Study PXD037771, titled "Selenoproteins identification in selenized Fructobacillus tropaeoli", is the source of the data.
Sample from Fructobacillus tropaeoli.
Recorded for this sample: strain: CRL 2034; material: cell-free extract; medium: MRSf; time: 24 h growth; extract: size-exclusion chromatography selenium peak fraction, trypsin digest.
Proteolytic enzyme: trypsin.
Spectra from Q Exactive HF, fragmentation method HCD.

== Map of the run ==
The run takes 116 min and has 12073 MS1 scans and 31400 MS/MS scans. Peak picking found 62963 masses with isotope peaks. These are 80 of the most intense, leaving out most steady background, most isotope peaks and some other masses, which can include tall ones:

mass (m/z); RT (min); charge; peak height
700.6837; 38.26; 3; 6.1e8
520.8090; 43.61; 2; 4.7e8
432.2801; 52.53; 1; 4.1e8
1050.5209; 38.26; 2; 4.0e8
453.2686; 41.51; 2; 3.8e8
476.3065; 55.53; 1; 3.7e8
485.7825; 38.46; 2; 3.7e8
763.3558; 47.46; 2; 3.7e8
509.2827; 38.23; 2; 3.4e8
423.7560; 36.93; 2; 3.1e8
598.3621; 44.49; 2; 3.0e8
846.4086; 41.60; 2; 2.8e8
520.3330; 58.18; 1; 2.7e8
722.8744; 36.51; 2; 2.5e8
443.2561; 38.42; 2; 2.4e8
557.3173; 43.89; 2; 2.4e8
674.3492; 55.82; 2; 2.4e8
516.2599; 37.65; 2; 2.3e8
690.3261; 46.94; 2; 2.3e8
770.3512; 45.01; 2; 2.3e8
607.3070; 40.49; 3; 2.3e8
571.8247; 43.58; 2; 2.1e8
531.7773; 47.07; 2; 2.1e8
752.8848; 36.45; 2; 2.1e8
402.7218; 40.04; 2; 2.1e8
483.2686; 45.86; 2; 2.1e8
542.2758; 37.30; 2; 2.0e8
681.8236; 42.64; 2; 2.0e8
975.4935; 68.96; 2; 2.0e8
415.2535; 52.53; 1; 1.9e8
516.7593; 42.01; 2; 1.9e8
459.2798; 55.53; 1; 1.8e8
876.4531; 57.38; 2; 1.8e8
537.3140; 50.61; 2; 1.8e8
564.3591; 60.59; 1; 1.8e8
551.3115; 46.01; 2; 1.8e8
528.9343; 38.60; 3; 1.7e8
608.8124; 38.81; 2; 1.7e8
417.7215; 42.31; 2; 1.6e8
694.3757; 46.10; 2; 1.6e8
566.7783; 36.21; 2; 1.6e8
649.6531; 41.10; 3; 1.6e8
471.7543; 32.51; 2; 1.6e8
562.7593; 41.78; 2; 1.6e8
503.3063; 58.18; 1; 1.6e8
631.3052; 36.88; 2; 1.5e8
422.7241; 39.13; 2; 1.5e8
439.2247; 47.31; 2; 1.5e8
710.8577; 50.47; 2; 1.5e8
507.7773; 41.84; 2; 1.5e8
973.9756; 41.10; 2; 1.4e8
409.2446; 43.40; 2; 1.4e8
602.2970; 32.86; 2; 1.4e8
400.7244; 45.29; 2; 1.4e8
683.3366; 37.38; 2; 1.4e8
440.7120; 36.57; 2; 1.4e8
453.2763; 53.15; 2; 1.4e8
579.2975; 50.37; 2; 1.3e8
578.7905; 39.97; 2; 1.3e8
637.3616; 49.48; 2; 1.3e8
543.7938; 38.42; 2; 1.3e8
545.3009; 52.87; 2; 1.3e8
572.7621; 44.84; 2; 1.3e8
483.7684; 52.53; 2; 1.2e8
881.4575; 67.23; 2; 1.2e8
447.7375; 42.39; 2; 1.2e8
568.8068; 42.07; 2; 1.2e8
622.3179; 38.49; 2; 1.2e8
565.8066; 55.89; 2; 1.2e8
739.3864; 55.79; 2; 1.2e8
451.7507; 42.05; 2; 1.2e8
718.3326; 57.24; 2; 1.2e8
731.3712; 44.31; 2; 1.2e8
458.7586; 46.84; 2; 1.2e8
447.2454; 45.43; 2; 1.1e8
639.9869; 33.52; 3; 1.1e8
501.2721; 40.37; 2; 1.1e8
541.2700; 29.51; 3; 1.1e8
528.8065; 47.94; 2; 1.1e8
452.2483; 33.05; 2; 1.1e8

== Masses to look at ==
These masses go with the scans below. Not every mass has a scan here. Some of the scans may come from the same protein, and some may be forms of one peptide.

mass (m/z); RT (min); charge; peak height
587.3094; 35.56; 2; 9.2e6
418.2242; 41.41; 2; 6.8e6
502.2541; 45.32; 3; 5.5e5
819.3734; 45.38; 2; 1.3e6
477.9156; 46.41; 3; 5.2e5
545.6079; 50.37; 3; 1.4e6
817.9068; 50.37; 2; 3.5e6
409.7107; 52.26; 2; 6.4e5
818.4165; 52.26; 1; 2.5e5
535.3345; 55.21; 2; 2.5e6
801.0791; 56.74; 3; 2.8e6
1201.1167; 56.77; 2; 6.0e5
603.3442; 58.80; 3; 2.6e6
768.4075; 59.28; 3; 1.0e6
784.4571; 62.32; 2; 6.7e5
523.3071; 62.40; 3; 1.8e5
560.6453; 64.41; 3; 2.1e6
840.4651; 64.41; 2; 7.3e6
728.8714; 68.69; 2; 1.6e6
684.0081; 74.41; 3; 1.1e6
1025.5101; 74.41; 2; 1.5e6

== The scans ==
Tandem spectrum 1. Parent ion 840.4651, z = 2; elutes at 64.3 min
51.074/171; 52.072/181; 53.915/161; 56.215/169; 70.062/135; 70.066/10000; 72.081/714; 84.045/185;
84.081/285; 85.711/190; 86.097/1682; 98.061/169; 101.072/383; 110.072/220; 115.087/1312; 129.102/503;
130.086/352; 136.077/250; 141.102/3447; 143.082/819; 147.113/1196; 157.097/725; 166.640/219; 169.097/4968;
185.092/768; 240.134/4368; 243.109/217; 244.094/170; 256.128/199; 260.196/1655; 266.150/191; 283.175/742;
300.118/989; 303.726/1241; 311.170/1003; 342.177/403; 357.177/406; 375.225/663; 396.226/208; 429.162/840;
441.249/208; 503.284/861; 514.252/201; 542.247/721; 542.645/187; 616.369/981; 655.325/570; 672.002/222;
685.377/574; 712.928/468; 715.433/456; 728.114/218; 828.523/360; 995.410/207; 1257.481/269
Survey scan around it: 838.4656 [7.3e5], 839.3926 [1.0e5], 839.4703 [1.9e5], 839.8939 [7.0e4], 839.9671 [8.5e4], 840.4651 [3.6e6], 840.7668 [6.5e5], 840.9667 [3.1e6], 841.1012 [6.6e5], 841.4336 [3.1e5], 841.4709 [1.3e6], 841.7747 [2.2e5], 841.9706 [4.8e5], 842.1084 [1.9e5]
Best candidate: AAPAPSDELLVLQDIK
Assignment confidence: high
Source protein: Large-conductance mechanosensitive channel (mscL2, A0A3F3H245)
Fragment annotation:
m/z 147.113: y(1)
m/z 260.196: y(2)
m/z 375.225: y(3)
m/z 503.284: y(4)
m/z 616.369: y(5)
m/z 715.433: y(6)
m/z 828.523: y(7)
m/z 685.377: y(12)²⁺
m/z 143.082: b(2)
m/z 240.134: b(3)
m/z 311.170: b(4)
m/z 129.102: y(1)-H2O
m/z 130.086: y(1)-NH3
m/z 115.087: a(2)
m/z 283.175: a(4)
m/z 141.102: AP-CO internal
m/z 157.097: PS-CO internal
m/z 169.097: AP internal
m/z 185.092: PS internal
m/z 244.094: QD internal
m/z 256.128: APS internal
m/z 266.150: PAP internal
m/z 300.118: PSD internal
m/z 357.177: LQD internal
m/z 429.162: PSDE internal
m/z 542.247: PSDEL internal
m/z 655.325: PSDELL internal
m/z 70.066: imm(P)
m/z 72.081: imm(V)
m/z 84.045: imm(E-H2O)
m/z 84.081: imm(K-NH3)
m/z 86.097: imm(L/I)
m/z 101.072: imm(Q)

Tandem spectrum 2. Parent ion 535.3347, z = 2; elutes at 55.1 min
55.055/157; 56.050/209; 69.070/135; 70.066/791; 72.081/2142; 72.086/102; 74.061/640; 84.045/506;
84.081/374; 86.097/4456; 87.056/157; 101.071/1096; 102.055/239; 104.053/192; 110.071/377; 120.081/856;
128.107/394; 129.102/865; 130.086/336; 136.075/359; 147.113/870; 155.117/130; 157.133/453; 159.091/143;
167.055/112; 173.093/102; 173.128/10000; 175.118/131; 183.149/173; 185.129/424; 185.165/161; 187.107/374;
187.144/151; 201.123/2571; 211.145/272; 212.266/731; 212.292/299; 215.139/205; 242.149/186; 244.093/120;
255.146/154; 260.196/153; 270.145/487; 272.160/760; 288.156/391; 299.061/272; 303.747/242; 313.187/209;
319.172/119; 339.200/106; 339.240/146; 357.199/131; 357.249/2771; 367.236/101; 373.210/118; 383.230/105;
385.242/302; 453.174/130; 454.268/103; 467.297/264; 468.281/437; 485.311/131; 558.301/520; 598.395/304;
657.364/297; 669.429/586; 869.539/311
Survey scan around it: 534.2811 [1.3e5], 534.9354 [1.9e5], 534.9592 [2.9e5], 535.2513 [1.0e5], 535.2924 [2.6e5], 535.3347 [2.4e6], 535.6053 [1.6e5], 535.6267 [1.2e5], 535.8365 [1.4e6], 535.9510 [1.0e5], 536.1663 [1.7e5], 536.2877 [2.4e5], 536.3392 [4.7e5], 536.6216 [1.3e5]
Best candidate: TVSLALQPLK
Assignment confidence: high
Source protein: Stomatin/prohibitin superfamily (HflC) (R53137_KAKDMLNK_00620, A0ABM9MSF9)
Fragment annotation:
m/z 147.113: y(1)
m/z 260.196: y(2)
m/z 357.249: y(3)
m/z 485.311: y(4)
m/z 598.395: y(5)
m/z 669.429: y(6)
m/z 869.539: y(8)
m/z 201.123: b(2)
m/z 288.156: b(3)
m/z 129.102: y(1)-H2O
m/z 130.086: y(1)-NH3
m/z 339.240: y(3)-H2O
m/z 467.297: y(4)-H2O
m/z 468.281: y(4)-NH3
m/z 270.145: b(3)-H2O
m/z 383.230: b(4)-H2O
m/z 454.268: b(5)-H2O
m/z 74.061: a(1)
m/z 173.128: a(2)
m/z 157.133: LA-CO internal
m/z 183.149: PL-CO internal
m/z 185.129: LA internal
m/z 187.107: VS internal
m/z 211.145: PL internal
m/z 242.149: LQ internal
m/z 272.160: SLA internal
m/z 313.187: ALQ internal
m/z 339.200: LQP internal
m/z 385.242: SLAL internal
m/z 70.066: imm(P)
m/z 72.081: imm(V)
m/z 84.045: imm(Q-NH3)
m/z 84.081: imm(K-NH3)
m/z 86.097: imm(L/I)
m/z 101.071: imm(Q)

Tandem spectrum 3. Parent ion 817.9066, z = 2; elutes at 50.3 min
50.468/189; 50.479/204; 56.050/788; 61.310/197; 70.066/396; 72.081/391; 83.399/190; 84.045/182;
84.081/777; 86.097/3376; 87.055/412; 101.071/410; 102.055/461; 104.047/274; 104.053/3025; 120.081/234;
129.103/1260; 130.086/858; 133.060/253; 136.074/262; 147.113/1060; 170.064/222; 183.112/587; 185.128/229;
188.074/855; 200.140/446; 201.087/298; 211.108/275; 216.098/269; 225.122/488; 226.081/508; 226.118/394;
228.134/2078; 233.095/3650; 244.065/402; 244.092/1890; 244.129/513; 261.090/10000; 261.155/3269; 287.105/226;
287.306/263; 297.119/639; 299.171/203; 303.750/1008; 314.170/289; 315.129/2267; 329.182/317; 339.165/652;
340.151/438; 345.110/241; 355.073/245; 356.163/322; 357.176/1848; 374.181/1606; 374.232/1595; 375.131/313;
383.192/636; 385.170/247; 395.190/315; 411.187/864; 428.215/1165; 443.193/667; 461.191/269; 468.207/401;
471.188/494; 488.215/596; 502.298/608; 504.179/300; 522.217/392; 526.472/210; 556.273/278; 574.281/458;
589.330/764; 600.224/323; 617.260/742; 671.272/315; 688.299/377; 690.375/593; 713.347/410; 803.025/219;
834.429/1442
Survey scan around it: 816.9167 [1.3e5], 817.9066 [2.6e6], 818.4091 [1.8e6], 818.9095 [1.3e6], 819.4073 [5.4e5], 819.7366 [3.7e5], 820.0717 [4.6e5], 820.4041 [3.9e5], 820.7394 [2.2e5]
Best candidate: MELNEALGSTSQINK
Assignment confidence: high
Source protein: Stomatin/prohibitin superfamily (HflC) (R53137_KAKDMLNK_00620, A0ABM9MSF9)
Fragment annotation:
m/z 147.113: y(1)
m/z 261.155: y(2)
m/z 502.298: y(4)
m/z 589.330: y(5)
m/z 690.375: y(6)
m/z 834.429: y(8)
m/z 261.090: b(2)
m/z 488.215: b(4)
m/z 617.260: b(5)
m/z 688.299: b(6)
m/z 129.103: y(1)-H2O
m/z 130.086: y(1)-NH3
m/z 244.129: y(2)-NH3
m/z 356.163: b(3)-H2O
m/z 471.188: b(4)-NH3
m/z 671.272: b(6)-NH3
m/z 233.095: a(2)
m/z 185.128: AL internal
m/z 200.140: LN-CO internal
m/z 201.087: EA internal
m/z 216.098: SQ internal
m/z 226.081: NE-H2O internal
m/z 228.134: LN internal
m/z 244.092: NE internal
m/z 297.119: NEA-H2O internal
m/z 314.170: EAL internal
m/z 315.129: NEA internal
m/z 329.182: SQI internal
m/z 339.165: ELN-H2O internal
m/z 357.176: ELN internal
m/z 428.215: LNEA internal
m/z 84.045: imm(E-H2O)
m/z 84.081: imm(K-NH3)
m/z 86.097: imm(L/I)
m/z 87.055: imm(N)
m/z 101.071: imm(Q)
m/z 102.055: imm(E)
m/z 104.053: imm(M)

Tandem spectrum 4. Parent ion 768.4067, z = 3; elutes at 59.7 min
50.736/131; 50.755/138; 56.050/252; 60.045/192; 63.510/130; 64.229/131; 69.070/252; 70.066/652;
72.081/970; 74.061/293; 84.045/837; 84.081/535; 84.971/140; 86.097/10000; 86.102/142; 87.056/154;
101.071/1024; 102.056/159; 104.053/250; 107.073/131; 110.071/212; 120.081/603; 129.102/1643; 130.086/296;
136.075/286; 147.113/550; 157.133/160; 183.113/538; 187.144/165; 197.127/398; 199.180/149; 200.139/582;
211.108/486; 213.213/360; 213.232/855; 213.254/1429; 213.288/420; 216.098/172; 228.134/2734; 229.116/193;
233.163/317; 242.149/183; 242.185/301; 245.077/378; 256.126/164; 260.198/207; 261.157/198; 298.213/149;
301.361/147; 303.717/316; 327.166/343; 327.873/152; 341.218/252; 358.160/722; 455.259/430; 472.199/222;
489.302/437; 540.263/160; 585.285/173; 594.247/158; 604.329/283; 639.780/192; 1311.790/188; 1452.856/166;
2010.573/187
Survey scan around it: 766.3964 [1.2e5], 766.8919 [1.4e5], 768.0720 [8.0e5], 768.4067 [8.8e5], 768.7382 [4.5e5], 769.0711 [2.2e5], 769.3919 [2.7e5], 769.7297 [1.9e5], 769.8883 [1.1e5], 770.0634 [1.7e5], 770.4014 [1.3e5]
Best candidate: INIDELKPSAAIQSSMDTQLK at M+1
Assignment confidence: fairly high
Source protein: Stomatin/prohibitin superfamily (HflC) (R53137_KAKDMLNK_00620, A0ABM9MSF9)
Fragment annotation:
m/z 147.113: y(1)
m/z 74.061: y(1)²⁺
m/z 260.198: y(2)
m/z 489.302: y(4)
m/z 604.329: y(5)
m/z 228.134: b(2)
m/z 341.218: b(3)
m/z 585.285: b(5)
m/z 129.102: y(1)-H2O
m/z 130.086: y(1)-NH3
m/z 242.185: y(2)-H2O
m/z 211.108: b(2)-NH3
m/z 200.139: a(2)
m/z 216.098: QS internal
m/z 229.116: ID internal
m/z 242.149: IQ internal
m/z 245.077: DE internal
m/z 327.166: PSAA internal
m/z 358.160: IDE internal
m/z 60.045: imm(S)
m/z 70.066: imm(P)
m/z 84.045: imm(E-H2O)
m/z 84.081: imm(K-NH3)
m/z 86.097: imm(L/I)
m/z 87.056: imm(N)
m/z 101.071: imm(Q)
m/z 102.056: imm(E)
m/z 104.053: imm(M)

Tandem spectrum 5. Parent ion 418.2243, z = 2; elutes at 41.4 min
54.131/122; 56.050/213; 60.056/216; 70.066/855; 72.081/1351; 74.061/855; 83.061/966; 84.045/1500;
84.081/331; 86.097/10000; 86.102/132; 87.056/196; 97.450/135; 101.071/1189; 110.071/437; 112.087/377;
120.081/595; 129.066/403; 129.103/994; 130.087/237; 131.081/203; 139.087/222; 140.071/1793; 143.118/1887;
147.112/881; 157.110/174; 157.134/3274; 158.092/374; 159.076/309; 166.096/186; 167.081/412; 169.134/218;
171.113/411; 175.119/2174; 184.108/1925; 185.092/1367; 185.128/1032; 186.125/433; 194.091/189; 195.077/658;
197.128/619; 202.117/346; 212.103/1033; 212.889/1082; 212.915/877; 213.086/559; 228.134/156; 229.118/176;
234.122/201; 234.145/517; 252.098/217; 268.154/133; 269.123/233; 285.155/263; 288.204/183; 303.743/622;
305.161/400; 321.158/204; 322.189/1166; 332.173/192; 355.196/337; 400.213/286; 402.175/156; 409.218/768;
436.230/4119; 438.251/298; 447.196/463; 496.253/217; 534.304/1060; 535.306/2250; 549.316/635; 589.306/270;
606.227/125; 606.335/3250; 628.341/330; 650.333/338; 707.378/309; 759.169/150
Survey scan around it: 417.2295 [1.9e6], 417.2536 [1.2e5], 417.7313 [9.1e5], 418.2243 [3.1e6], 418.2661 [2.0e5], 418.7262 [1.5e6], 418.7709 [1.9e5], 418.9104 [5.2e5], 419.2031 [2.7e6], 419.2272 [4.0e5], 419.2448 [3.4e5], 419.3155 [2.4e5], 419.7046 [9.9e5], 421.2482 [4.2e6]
Best candidate: QTGLNFR
Assignment confidence: high
Source protein: Stomatin/prohibitin superfamily (HflC) (R53137_KAKDMLNK_00620, A0ABM9MSF9)
Fragment annotation:
m/z 175.119: y(1)
m/z 322.189: y(2)
m/z 436.230: y(3)
m/z 549.316: y(4)
m/z 606.335: y(5)
m/z 707.378: y(6)
m/z 400.213: b(4)
m/z 157.110: y(1)-H2O
m/z 158.092: y(1)-NH3
m/z 305.161: y(2)-NH3
m/z 589.306: y(5)-NH3
m/z 212.103: b(2)-H2O
m/z 213.086: b(2)-NH3
m/z 269.123: b(3)-H2O
m/z 496.253: b(5)-H2O
m/z 101.071: a(1)
m/z 202.117: a(2)
m/z 409.218: prec-H2O²⁺
m/z 131.081: TG-CO internal
m/z 143.118: GL-CO internal
m/z 159.076: TG internal
m/z 171.113: GL internal
m/z 228.134: LN internal
m/z 285.155: GLN internal
m/z 74.061: imm(T)
m/z 84.045: imm(Q-NH3)
m/z 86.097: imm(L/I)
m/z 87.056: imm(N)
m/z 112.087: imm(R-NH3)
m/z 120.081: imm(F)

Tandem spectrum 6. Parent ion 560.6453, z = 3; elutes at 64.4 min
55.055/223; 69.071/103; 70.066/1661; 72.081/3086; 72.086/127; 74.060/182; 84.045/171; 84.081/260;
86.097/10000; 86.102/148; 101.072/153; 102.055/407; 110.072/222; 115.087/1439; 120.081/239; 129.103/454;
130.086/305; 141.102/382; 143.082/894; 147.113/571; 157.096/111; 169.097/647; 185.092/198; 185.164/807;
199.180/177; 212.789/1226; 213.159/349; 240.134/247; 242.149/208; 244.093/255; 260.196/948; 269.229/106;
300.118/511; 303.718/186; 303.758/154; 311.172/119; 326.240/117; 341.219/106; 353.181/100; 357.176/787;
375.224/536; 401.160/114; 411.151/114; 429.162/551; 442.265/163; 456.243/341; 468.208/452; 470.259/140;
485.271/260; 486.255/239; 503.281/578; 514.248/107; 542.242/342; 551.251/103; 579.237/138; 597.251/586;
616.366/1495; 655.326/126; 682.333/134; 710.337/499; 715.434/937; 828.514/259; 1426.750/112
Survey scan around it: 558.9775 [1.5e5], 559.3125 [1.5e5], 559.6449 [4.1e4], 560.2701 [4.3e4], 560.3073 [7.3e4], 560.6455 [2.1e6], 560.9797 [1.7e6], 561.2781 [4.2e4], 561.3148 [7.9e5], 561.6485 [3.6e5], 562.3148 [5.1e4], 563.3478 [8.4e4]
The same neutral mass as scan 1, at another charge and at about the same time. Recurring here: that scan's b(4), y(1), y(2), y(3), y(4), y(5), y(6) and y(7).
Best candidate: AAPAPSDELLVLQDIK
Assignment confidence: high
Source protein: Large-conductance mechanosensitive channel (mscL2, A0A3F3H245)
Fragment annotation:
m/z 147.113: y(1)
m/z 74.060: y(1)²⁺
m/z 260.196: y(2)
m/z 375.224: y(3)
m/z 503.281: y(4)
m/z 616.366: y(5)
m/z 715.434: y(6)
m/z 828.514: y(7)
m/z 143.082: b(2)
m/z 240.134: b(3)
m/z 311.172: b(4)
m/z 129.103: y(1)-H2O
m/z 130.086: y(1)-NH3
m/z 485.271: y(4)-H2O
m/z 486.255: y(4)-NH3
m/z 115.087: a(2)
m/z 141.102: AP-CO internal
m/z 157.096: PS-CO internal
m/z 169.097: AP internal
m/z 185.092: PS internal
m/z 185.164: LV-CO internal
m/z 213.159: LV internal
m/z 242.149: LQ internal
m/z 244.093: QD internal
m/z 300.118: PSD internal
m/z 341.219: VLQ internal
m/z 353.181: PAPS internal
m/z 357.176: LQD internal
m/z 429.162: PSDE internal
m/z 456.243: VLQD internal
m/z 468.208: PAPSD internal
m/z 470.259: LQDI internal
m/z 542.242: PSDEL internal
m/z 597.251: PAPSDE internal
m/z 655.326: PSDELL internal
m/z 70.066: imm(P)
m/z 72.081: imm(V)
m/z 84.045: imm(E-H2O)
m/z 84.081: imm(K-NH3)
m/z 86.097: imm(L/I)
m/z 101.072: imm(Q)
m/z 102.055: imm(E)

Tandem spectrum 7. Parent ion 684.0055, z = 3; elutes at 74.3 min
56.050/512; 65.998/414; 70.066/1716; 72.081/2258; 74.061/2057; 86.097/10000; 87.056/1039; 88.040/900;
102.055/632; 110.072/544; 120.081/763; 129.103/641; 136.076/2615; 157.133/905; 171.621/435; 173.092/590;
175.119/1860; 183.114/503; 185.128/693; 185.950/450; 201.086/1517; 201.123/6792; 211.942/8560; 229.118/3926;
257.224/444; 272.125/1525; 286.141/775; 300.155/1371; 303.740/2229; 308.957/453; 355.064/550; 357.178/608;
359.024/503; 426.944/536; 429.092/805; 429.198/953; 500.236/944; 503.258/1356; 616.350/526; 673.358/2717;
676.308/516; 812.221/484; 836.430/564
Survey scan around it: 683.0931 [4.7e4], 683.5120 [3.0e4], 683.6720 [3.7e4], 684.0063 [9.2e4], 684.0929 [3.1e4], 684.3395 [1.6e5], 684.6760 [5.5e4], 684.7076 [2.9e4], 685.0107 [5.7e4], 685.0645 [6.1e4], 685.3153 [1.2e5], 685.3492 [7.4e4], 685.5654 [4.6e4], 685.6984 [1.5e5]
Best candidate: DLAEAIGDLTNTYGINVDR
Assignment confidence: high
Source protein: Stomatin/prohibitin superfamily (HflC) (R53137_KAKDMLNK_00620, A0ABM9MSF9)
Fragment annotation:
m/z 175.119: y(1)
m/z 503.258: y(4)
m/z 673.358: y(6)
m/z 836.430: y(7)
m/z 229.118: b(2)
m/z 300.155: b(3)
m/z 429.198: b(4)
m/z 500.236: b(5)
m/z 88.040: a(1)
m/z 201.123: a(2)
m/z 157.133: LA-CO internal
m/z 173.092: AE-CO internal
m/z 185.128: LA internal
m/z 201.086: AE internal
m/z 272.125: AEA internal
m/z 286.141: IGD internal
m/z 357.178: AIGD internal
m/z 72.081: imm(V)
m/z 74.061: imm(T)
m/z 86.097: imm(L/I)
m/z 87.056: imm(N)
m/z 102.055: imm(E)
m/z 136.076: imm(Y)

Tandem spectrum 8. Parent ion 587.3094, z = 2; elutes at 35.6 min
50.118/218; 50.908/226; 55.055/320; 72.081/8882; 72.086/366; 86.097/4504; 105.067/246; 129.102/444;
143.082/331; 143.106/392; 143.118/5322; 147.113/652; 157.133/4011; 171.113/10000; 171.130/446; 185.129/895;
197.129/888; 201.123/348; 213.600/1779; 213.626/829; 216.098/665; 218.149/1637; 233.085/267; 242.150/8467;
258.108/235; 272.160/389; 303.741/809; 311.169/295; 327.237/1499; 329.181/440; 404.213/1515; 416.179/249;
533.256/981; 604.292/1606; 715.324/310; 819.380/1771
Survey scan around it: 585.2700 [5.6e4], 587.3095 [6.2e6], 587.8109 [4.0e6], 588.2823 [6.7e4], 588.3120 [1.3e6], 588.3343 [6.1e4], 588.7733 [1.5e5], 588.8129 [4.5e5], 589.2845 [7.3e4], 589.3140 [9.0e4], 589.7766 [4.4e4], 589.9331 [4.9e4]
Best candidate: VAAISQAEGEAK
Assignment confidence: high
Source protein: Stomatin/prohibitin superfamily (HflC) (R53137_KAKDMLNK_00620, A0ABM9MSF9)
Fragment annotation:
m/z 147.113: y(1)
m/z 218.149: y(2)
m/z 404.213: y(4)
m/z 533.256: y(5)
m/z 604.292: y(6)
m/z 819.380: y(8)
m/z 171.113: b(2)
m/z 242.150: b(3)
m/z 129.102: y(1)-H2O
m/z 201.123: y(2)-NH3
m/z 329.181: y(3)-H2O
m/z 715.324: y(7)-NH3
m/z 143.118: a(2)
m/z 143.082: AA internal
m/z 157.133: AI-CO internal
m/z 185.129: AI internal
m/z 216.098: SQ internal
m/z 258.108: AEG internal
m/z 272.160: AIS internal
m/z 416.179: SQAE internal
m/z 72.081: imm(V)
m/z 86.097: imm(L/I)

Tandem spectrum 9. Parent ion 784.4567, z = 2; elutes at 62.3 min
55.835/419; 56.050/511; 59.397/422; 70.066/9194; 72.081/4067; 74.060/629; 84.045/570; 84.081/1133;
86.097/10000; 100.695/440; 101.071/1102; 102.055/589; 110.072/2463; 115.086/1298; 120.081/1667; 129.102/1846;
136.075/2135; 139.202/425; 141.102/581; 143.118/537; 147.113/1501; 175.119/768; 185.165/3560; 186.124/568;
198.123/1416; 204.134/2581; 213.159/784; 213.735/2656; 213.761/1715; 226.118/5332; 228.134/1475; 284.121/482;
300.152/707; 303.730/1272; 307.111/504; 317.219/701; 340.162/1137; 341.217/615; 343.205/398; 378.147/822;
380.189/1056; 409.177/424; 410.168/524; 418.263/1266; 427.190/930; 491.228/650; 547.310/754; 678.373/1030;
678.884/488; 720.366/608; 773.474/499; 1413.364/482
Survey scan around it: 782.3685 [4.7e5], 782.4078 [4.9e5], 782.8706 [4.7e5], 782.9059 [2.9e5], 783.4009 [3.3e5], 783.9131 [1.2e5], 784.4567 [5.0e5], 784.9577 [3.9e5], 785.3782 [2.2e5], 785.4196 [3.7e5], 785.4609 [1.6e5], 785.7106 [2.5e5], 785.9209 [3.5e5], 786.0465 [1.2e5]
Best candidate: IVPQNSVGLLETLGK
Assignment confidence: high
Source protein: Stomatin/prohibitin superfamily (HflC) (R53137_KAKDMLNK_00620, A0ABM9MSF9)
Fragment annotation:
m/z 147.113: y(1)
m/z 204.134: y(2)
m/z 317.219: y(3)
m/z 418.263: y(4)
m/z 547.310: y(5)
m/z 773.474: y(7)
m/z 678.373: y(13)²⁺
m/z 213.159: b(2)
m/z 129.102: y(1)-H2O
m/z 186.124: y(2)-H2O
m/z 185.165: a(2)
m/z 198.123: PQ-CO internal
m/z 226.118: PQ internal
m/z 340.162: PQN internal
m/z 427.190: PQNS internal
m/z 70.066: imm(P)
m/z 72.081: imm(V)
m/z 74.060: imm(T)
m/z 84.045: imm(E-H2O)
m/z 84.081: imm(K-NH3)
m/z 86.097: imm(L/I)
m/z 101.071: imm(Q)
m/z 102.055: imm(E)

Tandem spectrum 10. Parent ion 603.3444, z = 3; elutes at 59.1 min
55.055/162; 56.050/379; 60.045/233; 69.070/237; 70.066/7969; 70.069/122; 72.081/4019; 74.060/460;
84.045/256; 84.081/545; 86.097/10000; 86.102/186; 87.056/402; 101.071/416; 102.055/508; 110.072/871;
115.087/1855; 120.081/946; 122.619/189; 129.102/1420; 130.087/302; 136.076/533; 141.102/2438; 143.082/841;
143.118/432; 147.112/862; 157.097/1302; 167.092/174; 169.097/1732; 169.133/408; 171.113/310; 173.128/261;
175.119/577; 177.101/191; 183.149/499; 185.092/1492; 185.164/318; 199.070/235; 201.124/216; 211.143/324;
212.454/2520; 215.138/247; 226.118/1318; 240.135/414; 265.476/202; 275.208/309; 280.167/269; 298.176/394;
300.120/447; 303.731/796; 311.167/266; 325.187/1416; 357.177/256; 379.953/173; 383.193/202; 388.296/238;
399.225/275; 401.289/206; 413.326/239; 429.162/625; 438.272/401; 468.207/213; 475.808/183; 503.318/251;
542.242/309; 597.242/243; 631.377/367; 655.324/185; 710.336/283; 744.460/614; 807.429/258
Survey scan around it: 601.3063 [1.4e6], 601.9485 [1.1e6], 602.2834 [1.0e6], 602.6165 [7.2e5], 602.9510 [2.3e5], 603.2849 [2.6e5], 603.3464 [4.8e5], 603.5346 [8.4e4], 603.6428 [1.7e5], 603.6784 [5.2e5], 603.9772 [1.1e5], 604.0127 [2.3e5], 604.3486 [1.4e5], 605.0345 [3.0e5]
Relative to scan 1, the neutral mass is about 128.10 Da heavier. Recurring here: that scan's b(2), b(3), b(4) and y(1). Moved by the same mass: scan 1's y(2) to 388.296 (y(3) here), y(3) to 503.318 (y(4) here), y(4) to 631.377 (y(5) here), y(5) to 744.460 (y(6) here).
Best candidate: AAPAPSDELLVLQDIKK
Assignment confidence: high
Source protein: Large-conductance mechanosensitive channel (mscL2, A0A3F3H245)
Fragment annotation:
m/z 147.112: y(1)
m/z 74.060: y(1)²⁺
m/z 275.208: y(2)
m/z 388.296: y(3)
m/z 503.318: y(4)
m/z 631.377: y(5)
m/z 744.460: y(6)
m/z 143.082: b(2)
m/z 240.135: b(3)
m/z 311.167: b(4)
m/z 129.102: y(1)-H2O
m/z 130.087: y(1)-NH3
m/z 115.087: a(2)
m/z 141.102: AP-CO internal
m/z 157.097: PS-CO internal
m/z 169.097: AP internal
m/z 185.092: PS internal
m/z 300.120: PSD internal
m/z 357.177: LQD internal
m/z 429.162: PSDE internal
m/z 468.207: PAPSD internal
m/z 542.242: PSDEL internal
m/z 60.045: imm(S)
m/z 70.066: imm(P)
m/z 72.081: imm(V)
m/z 84.045: imm(E-H2O)
m/z 84.081: imm(K-NH3)
m/z 86.097: imm(L/I)
m/z 101.071: imm(Q)
m/z 102.055: imm(E)

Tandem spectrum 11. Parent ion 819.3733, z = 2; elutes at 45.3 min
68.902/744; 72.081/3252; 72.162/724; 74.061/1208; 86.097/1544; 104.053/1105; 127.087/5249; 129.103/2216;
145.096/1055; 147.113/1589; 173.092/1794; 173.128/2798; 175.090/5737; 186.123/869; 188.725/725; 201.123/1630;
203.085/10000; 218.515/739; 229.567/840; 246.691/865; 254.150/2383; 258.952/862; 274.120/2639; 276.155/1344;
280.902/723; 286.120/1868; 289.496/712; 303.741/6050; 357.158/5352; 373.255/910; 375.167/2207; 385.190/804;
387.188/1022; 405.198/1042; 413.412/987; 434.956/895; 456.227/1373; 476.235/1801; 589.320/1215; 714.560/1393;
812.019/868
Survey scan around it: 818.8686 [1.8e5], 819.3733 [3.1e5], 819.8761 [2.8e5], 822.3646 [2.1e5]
Best candidate: AMATVTDDGADLAEEK at M+1
Assignment confidence: high
Source protein: Superfamily II DNA and RNA helicase (SrmB) (R53137_KAKDMLNK_01296, A0ABM9MZA0)
Fragment annotation:
m/z 147.113: y(1)
m/z 276.155: y(2)
m/z 405.198: y(3)
m/z 476.235: y(4)
m/z 589.320: y(5)
m/z 203.085: b(2)
m/z 274.120: b(3)
m/z 375.167: b(4)
m/z 129.103: y(1)-H2O
m/z 387.188: y(3)-H2O
m/z 357.158: b(4)-H2O
m/z 456.227: b(5)-H2O
m/z 175.090: a(2)
m/z 145.096: AT-CO internal
m/z 173.092: AT internal
m/z 173.128: TV-CO internal
m/z 201.123: TV internal
m/z 72.081: imm(V)
m/z 74.061: imm(T)
m/z 86.097: imm(L/I)
m/z 104.053: imm(M)

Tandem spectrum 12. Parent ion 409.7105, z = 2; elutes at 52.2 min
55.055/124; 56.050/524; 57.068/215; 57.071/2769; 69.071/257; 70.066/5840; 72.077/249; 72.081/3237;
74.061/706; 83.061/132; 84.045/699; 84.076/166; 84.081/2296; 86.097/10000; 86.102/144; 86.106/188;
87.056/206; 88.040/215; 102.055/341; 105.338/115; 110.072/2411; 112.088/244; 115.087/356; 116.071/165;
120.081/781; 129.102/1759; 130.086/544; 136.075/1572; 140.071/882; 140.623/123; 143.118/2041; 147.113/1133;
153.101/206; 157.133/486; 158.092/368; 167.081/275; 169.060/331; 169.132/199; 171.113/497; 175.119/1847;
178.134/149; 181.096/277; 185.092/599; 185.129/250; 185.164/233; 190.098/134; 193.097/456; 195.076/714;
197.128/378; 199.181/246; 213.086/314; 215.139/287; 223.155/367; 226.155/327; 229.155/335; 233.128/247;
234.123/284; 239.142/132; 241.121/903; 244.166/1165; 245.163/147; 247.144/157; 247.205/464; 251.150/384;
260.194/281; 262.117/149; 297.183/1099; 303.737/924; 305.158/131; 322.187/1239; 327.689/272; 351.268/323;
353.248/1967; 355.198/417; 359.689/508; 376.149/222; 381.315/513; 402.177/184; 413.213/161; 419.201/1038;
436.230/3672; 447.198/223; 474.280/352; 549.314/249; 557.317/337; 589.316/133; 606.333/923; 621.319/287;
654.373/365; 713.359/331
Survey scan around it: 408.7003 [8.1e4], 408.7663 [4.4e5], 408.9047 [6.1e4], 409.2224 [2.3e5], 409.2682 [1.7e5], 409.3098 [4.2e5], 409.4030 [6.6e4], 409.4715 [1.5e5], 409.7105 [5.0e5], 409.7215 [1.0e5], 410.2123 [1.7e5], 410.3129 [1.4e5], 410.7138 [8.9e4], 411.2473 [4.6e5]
Relative to scan 5, this peptide measures about 17.03 Da lighter. Shared peaks include that scan's y(1), y(2), y(3), y(4) and y(5).
Best candidate: [-17.0265]-QTGLNFR
Assignment confidence: high
Source protein: Stomatin/prohibitin superfamily (HflC) (R53137_KAKDMLNK_00620, A0ABM9MSF9)
Fragment annotation:
m/z 175.119: y(1)
m/z 322.187: y(2)
m/z 436.230: y(3)
m/z 549.314: y(4)
m/z 606.333: y(5)
m/z 213.086: b(2)
m/z 158.092: y(1)-NH3
m/z 305.158: y(2)-NH3
m/z 419.201: y(3)-NH3
m/z 195.076: b(2)-H2O
m/z 84.045: a(1)
m/z 185.092: a(2)
m/z 74.061: imm(T)
m/z 86.097: imm(L/I)
m/z 87.056: imm(N)
m/z 112.088: imm(R-NH3)
m/z 120.081: imm(F)

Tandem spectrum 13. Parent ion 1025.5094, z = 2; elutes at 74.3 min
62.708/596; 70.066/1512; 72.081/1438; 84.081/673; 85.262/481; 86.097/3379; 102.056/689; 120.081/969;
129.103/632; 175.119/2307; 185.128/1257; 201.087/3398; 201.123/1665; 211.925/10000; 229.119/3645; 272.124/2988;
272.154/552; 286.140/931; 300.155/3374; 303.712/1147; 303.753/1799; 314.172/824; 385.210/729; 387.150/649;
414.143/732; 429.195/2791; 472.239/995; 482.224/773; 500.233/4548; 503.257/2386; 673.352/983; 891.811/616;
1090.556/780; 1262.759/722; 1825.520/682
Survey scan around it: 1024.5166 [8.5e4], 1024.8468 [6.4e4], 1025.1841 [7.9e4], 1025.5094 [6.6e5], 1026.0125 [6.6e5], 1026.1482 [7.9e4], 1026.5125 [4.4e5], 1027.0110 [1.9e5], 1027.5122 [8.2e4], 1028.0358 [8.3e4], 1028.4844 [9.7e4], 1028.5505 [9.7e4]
Same neutral mass as scan 7, in a different charge state and at about the same time. Recurring here: scan 7's b(2), b(3), b(4), b(5), y(1), y(4) and y(6).
Best candidate: DLAEAIGDLTNTYGINVDR
Assignment confidence: fairly high
Source protein: Stomatin/prohibitin superfamily (HflC) (R53137_KAKDMLNK_00620, A0ABM9MSF9)
Fragment annotation:
m/z 175.119: y(1)
m/z 503.257: y(4)
m/z 673.352: y(6)
m/z 229.119: b(2)
m/z 300.155: b(3)
m/z 429.195: b(4)
m/z 500.233: b(5)
m/z 482.224: b(5)-H2O
m/z 201.123: a(2)
m/z 472.239: a(5)
m/z 185.128: LA internal
m/z 201.087: AE internal
m/z 272.124: AEA internal
m/z 286.140: IGD internal
m/z 314.172: LAE internal
m/z 385.210: LAEA internal
m/z 72.081: imm(V)
m/z 86.097: imm(L/I)
m/z 102.056: imm(E)

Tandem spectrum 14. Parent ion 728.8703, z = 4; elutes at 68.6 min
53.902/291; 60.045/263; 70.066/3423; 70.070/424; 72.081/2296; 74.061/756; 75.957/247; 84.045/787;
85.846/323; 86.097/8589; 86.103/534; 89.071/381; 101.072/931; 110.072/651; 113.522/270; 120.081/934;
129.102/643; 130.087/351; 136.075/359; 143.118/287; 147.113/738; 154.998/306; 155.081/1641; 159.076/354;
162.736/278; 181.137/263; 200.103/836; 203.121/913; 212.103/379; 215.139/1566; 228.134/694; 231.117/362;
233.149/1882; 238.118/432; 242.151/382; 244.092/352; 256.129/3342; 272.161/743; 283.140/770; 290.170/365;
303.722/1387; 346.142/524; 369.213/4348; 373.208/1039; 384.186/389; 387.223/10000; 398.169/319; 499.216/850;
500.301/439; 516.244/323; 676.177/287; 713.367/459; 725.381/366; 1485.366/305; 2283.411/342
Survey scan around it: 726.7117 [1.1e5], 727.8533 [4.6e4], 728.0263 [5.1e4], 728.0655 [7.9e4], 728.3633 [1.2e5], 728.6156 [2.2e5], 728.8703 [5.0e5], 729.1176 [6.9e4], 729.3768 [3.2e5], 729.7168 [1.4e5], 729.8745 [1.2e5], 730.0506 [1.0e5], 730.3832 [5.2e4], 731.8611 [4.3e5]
Best candidate: no reliable match

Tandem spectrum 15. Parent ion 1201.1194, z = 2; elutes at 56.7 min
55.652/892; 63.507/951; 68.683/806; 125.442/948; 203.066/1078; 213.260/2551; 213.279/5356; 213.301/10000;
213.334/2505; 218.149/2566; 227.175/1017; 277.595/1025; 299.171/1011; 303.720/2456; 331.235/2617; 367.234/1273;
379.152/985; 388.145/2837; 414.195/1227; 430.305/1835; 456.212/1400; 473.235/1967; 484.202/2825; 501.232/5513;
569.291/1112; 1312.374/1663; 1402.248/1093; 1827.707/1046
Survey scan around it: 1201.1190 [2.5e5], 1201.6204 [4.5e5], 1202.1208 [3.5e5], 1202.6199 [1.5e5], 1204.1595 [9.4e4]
Best candidate: SDANLIVTNGADLDQTGQSAVLAK
Assignment confidence: fairly high
Source protein: Stomatin/prohibitin superfamily (HflC) (R53137_KAKDMLNK_00620, A0ABM9MSF9)
Fragment annotation:
m/z 218.149: y(2)
m/z 331.235: y(3)
m/z 430.305: y(4)
m/z 203.066: b(2)
m/z 388.145: b(4)
m/z 501.232: b(5)
m/z 484.202: b(5)-NH3
m/z 473.235: a(5)
m/z 299.171: ANL internal

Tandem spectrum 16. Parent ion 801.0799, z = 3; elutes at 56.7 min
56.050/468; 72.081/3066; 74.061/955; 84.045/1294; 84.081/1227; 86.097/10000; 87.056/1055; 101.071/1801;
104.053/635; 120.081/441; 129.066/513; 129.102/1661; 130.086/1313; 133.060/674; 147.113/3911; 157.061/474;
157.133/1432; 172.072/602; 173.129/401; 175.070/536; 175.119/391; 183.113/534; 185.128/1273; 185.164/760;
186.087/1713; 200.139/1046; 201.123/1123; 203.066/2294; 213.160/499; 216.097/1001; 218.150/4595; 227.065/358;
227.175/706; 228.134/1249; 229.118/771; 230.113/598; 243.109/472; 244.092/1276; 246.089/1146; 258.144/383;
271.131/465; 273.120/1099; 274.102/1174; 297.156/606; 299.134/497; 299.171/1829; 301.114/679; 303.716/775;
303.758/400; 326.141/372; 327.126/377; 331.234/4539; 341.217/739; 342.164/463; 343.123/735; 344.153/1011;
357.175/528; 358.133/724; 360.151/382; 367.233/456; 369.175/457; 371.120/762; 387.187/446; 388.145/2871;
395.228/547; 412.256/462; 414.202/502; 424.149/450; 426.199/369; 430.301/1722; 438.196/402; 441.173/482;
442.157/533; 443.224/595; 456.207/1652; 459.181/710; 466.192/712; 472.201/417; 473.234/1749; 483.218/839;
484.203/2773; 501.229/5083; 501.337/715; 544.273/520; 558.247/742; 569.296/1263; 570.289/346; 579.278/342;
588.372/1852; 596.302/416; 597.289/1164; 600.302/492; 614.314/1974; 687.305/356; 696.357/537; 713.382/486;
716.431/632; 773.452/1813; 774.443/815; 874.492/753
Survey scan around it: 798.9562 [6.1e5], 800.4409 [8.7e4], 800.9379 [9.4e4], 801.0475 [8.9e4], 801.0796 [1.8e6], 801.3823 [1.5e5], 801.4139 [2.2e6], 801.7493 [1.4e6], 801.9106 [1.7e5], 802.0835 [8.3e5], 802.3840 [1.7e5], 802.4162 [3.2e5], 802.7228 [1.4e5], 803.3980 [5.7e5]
The same neutral mass as scan 15, in a different charge state and at about the same time. Shared peaks include that scan's b(2), b(4), b(5), y(2), y(3) and y(4).
Best candidate: SDANLIVTNGADLDQTGQSAVLAK
Assignment confidence: high
Source protein: Stomatin/prohibitin superfamily (HflC) (R53137_KAKDMLNK_00620, A0ABM9MSF9)
Fragment annotation:
m/z 147.113: y(1)
m/z 74.061: y(1)²⁺
m/z 218.150: y(2)
m/z 331.234: y(3)
m/z 430.301: y(4)
m/z 501.337: y(5)
m/z 588.372: y(6)
m/z 716.431: y(7)
m/z 773.452: y(8)
m/z 874.492: y(9)
m/z 203.066: b(2)
m/z 274.102: b(3)
m/z 388.145: b(4)
m/z 501.229: b(5)
m/z 614.314: b(6)
m/z 713.382: b(7)
m/z 129.102: y(1)-H2O
m/z 130.086: y(1)-NH3
m/z 200.139: y(2)-H2O
m/z 201.123: y(2)-NH3
m/z 371.120: b(4)-NH3
m/z 483.218: b(5)-H2O
m/z 484.203: b(5)-NH3
m/z 596.302: b(6)-H2O
m/z 597.289: b(6)-NH3
m/z 696.357: b(7)-NH3
m/z 175.070: a(2)
m/z 360.151: a(4)
m/z 473.234: a(5)
m/z 129.066: GA internal
m/z 157.133: LA-CO internal
m/z 172.072: NG internal
m/z 185.128: LA internal
m/z 185.164: IV-CO internal
m/z 186.087: AN internal
m/z 213.160: IV internal
m/z 216.097: TN internal
m/z 227.175: LI internal
m/z 228.134: NL internal
m/z 229.118: DL internal
m/z 230.113: QT internal
m/z 243.109: NGA internal
m/z 244.092: DQ internal
m/z 258.144: SAV internal
m/z 273.120: TNG internal
m/z 299.171: ANL internal
m/z 301.114: DAN internal
m/z 341.217: NLI internal
m/z 357.175: LDQ internal
m/z 358.133: NGAD internal
m/z 412.256: ANLI internal
m/z 472.201: DLDQ internal
m/z 72.081: imm(V)
m/z 84.045: imm(Q-NH3)
m/z 84.081: imm(K-NH3)
m/z 86.097: imm(L/I)
m/z 87.056: imm(N)
m/z 101.071: imm(Q)

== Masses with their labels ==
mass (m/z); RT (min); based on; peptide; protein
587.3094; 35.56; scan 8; VAAISQAEGEAK; Stomatin/prohibitin superfamily (HflC) (A0ABM9MSF9)
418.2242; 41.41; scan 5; QTGLNFR; Stomatin/prohibitin superfamily (HflC) (A0ABM9MSF9)
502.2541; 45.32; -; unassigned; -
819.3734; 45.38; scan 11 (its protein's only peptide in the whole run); AMATVTDDGADLAEEK at M+1; Superfamily II DNA and RNA helicase (SrmB) (A0ABM9MZA0) (rests on one peptide)
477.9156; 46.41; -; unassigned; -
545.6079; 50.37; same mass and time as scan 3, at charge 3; MELNEALGSTSQINK; Stomatin/prohibitin superfamily (HflC) (A0ABM9MSF9)
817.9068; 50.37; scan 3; MELNEALGSTSQINK; Stomatin/prohibitin superfamily (HflC) (A0ABM9MSF9)
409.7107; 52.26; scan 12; [-17.0265]-QTGLNFR; Stomatin/prohibitin superfamily (HflC) (A0ABM9MSF9)
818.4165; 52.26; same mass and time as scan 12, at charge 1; [-17.0265]-QTGLNFR; Stomatin/prohibitin superfamily (HflC) (A0ABM9MSF9)
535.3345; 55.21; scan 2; TVSLALQPLK; Stomatin/prohibitin superfamily (HflC) (A0ABM9MSF9)
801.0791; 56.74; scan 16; SDANLIVTNGADLDQTGQSAVLAK; Stomatin/prohibitin superfamily (HflC) (A0ABM9MSF9)
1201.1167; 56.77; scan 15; SDANLIVTNGADLDQTGQSAVLAK; Stomatin/prohibitin superfamily (HflC) (A0ABM9MSF9)
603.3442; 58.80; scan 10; AAPAPSDELLVLQDIKK; mscL2
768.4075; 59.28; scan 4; INIDELKPSAAIQSSMDTQLK at M+1; Stomatin/prohibitin superfamily (HflC) (A0ABM9MSF9)
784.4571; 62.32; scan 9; IVPQNSVGLLETLGK; Stomatin/prohibitin superfamily (HflC) (A0ABM9MSF9)
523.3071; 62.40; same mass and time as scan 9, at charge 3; IVPQNSVGLLETLGK; Stomatin/prohibitin superfamily (HflC) (A0ABM9MSF9)
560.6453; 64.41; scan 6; AAPAPSDELLVLQDIK; mscL2
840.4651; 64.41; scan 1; AAPAPSDELLVLQDIK; mscL2
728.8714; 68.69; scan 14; unassigned; -
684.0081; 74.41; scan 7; DLAEAIGDLTNTYGINVDR; Stomatin/prohibitin superfamily (HflC) (A0ABM9MSF9)
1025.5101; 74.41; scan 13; DLAEAIGDLTNTYGINVDR; Stomatin/prohibitin superfamily (HflC) (A0ABM9MSF9)

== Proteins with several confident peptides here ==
- Scans 1, 6 and 10: 2 peptides of Large-conductance mechanosensitive channel (mscL2, A0A3F3H245). These scans cover residues 105-121 of its 151 residues.
- Scans 2, 3, 4, 5, 7, 8, 9, 12, 13, 15 and 16: 8 peptides of Stomatin/prohibitin superfamily (HflC) (R53137_KAKDMLNK_00620, A0ABM9MSF9). These scans cover residues 21-35, 41-47, 56-65, 121-175, 181-192 and 256-279 of its 290 residues.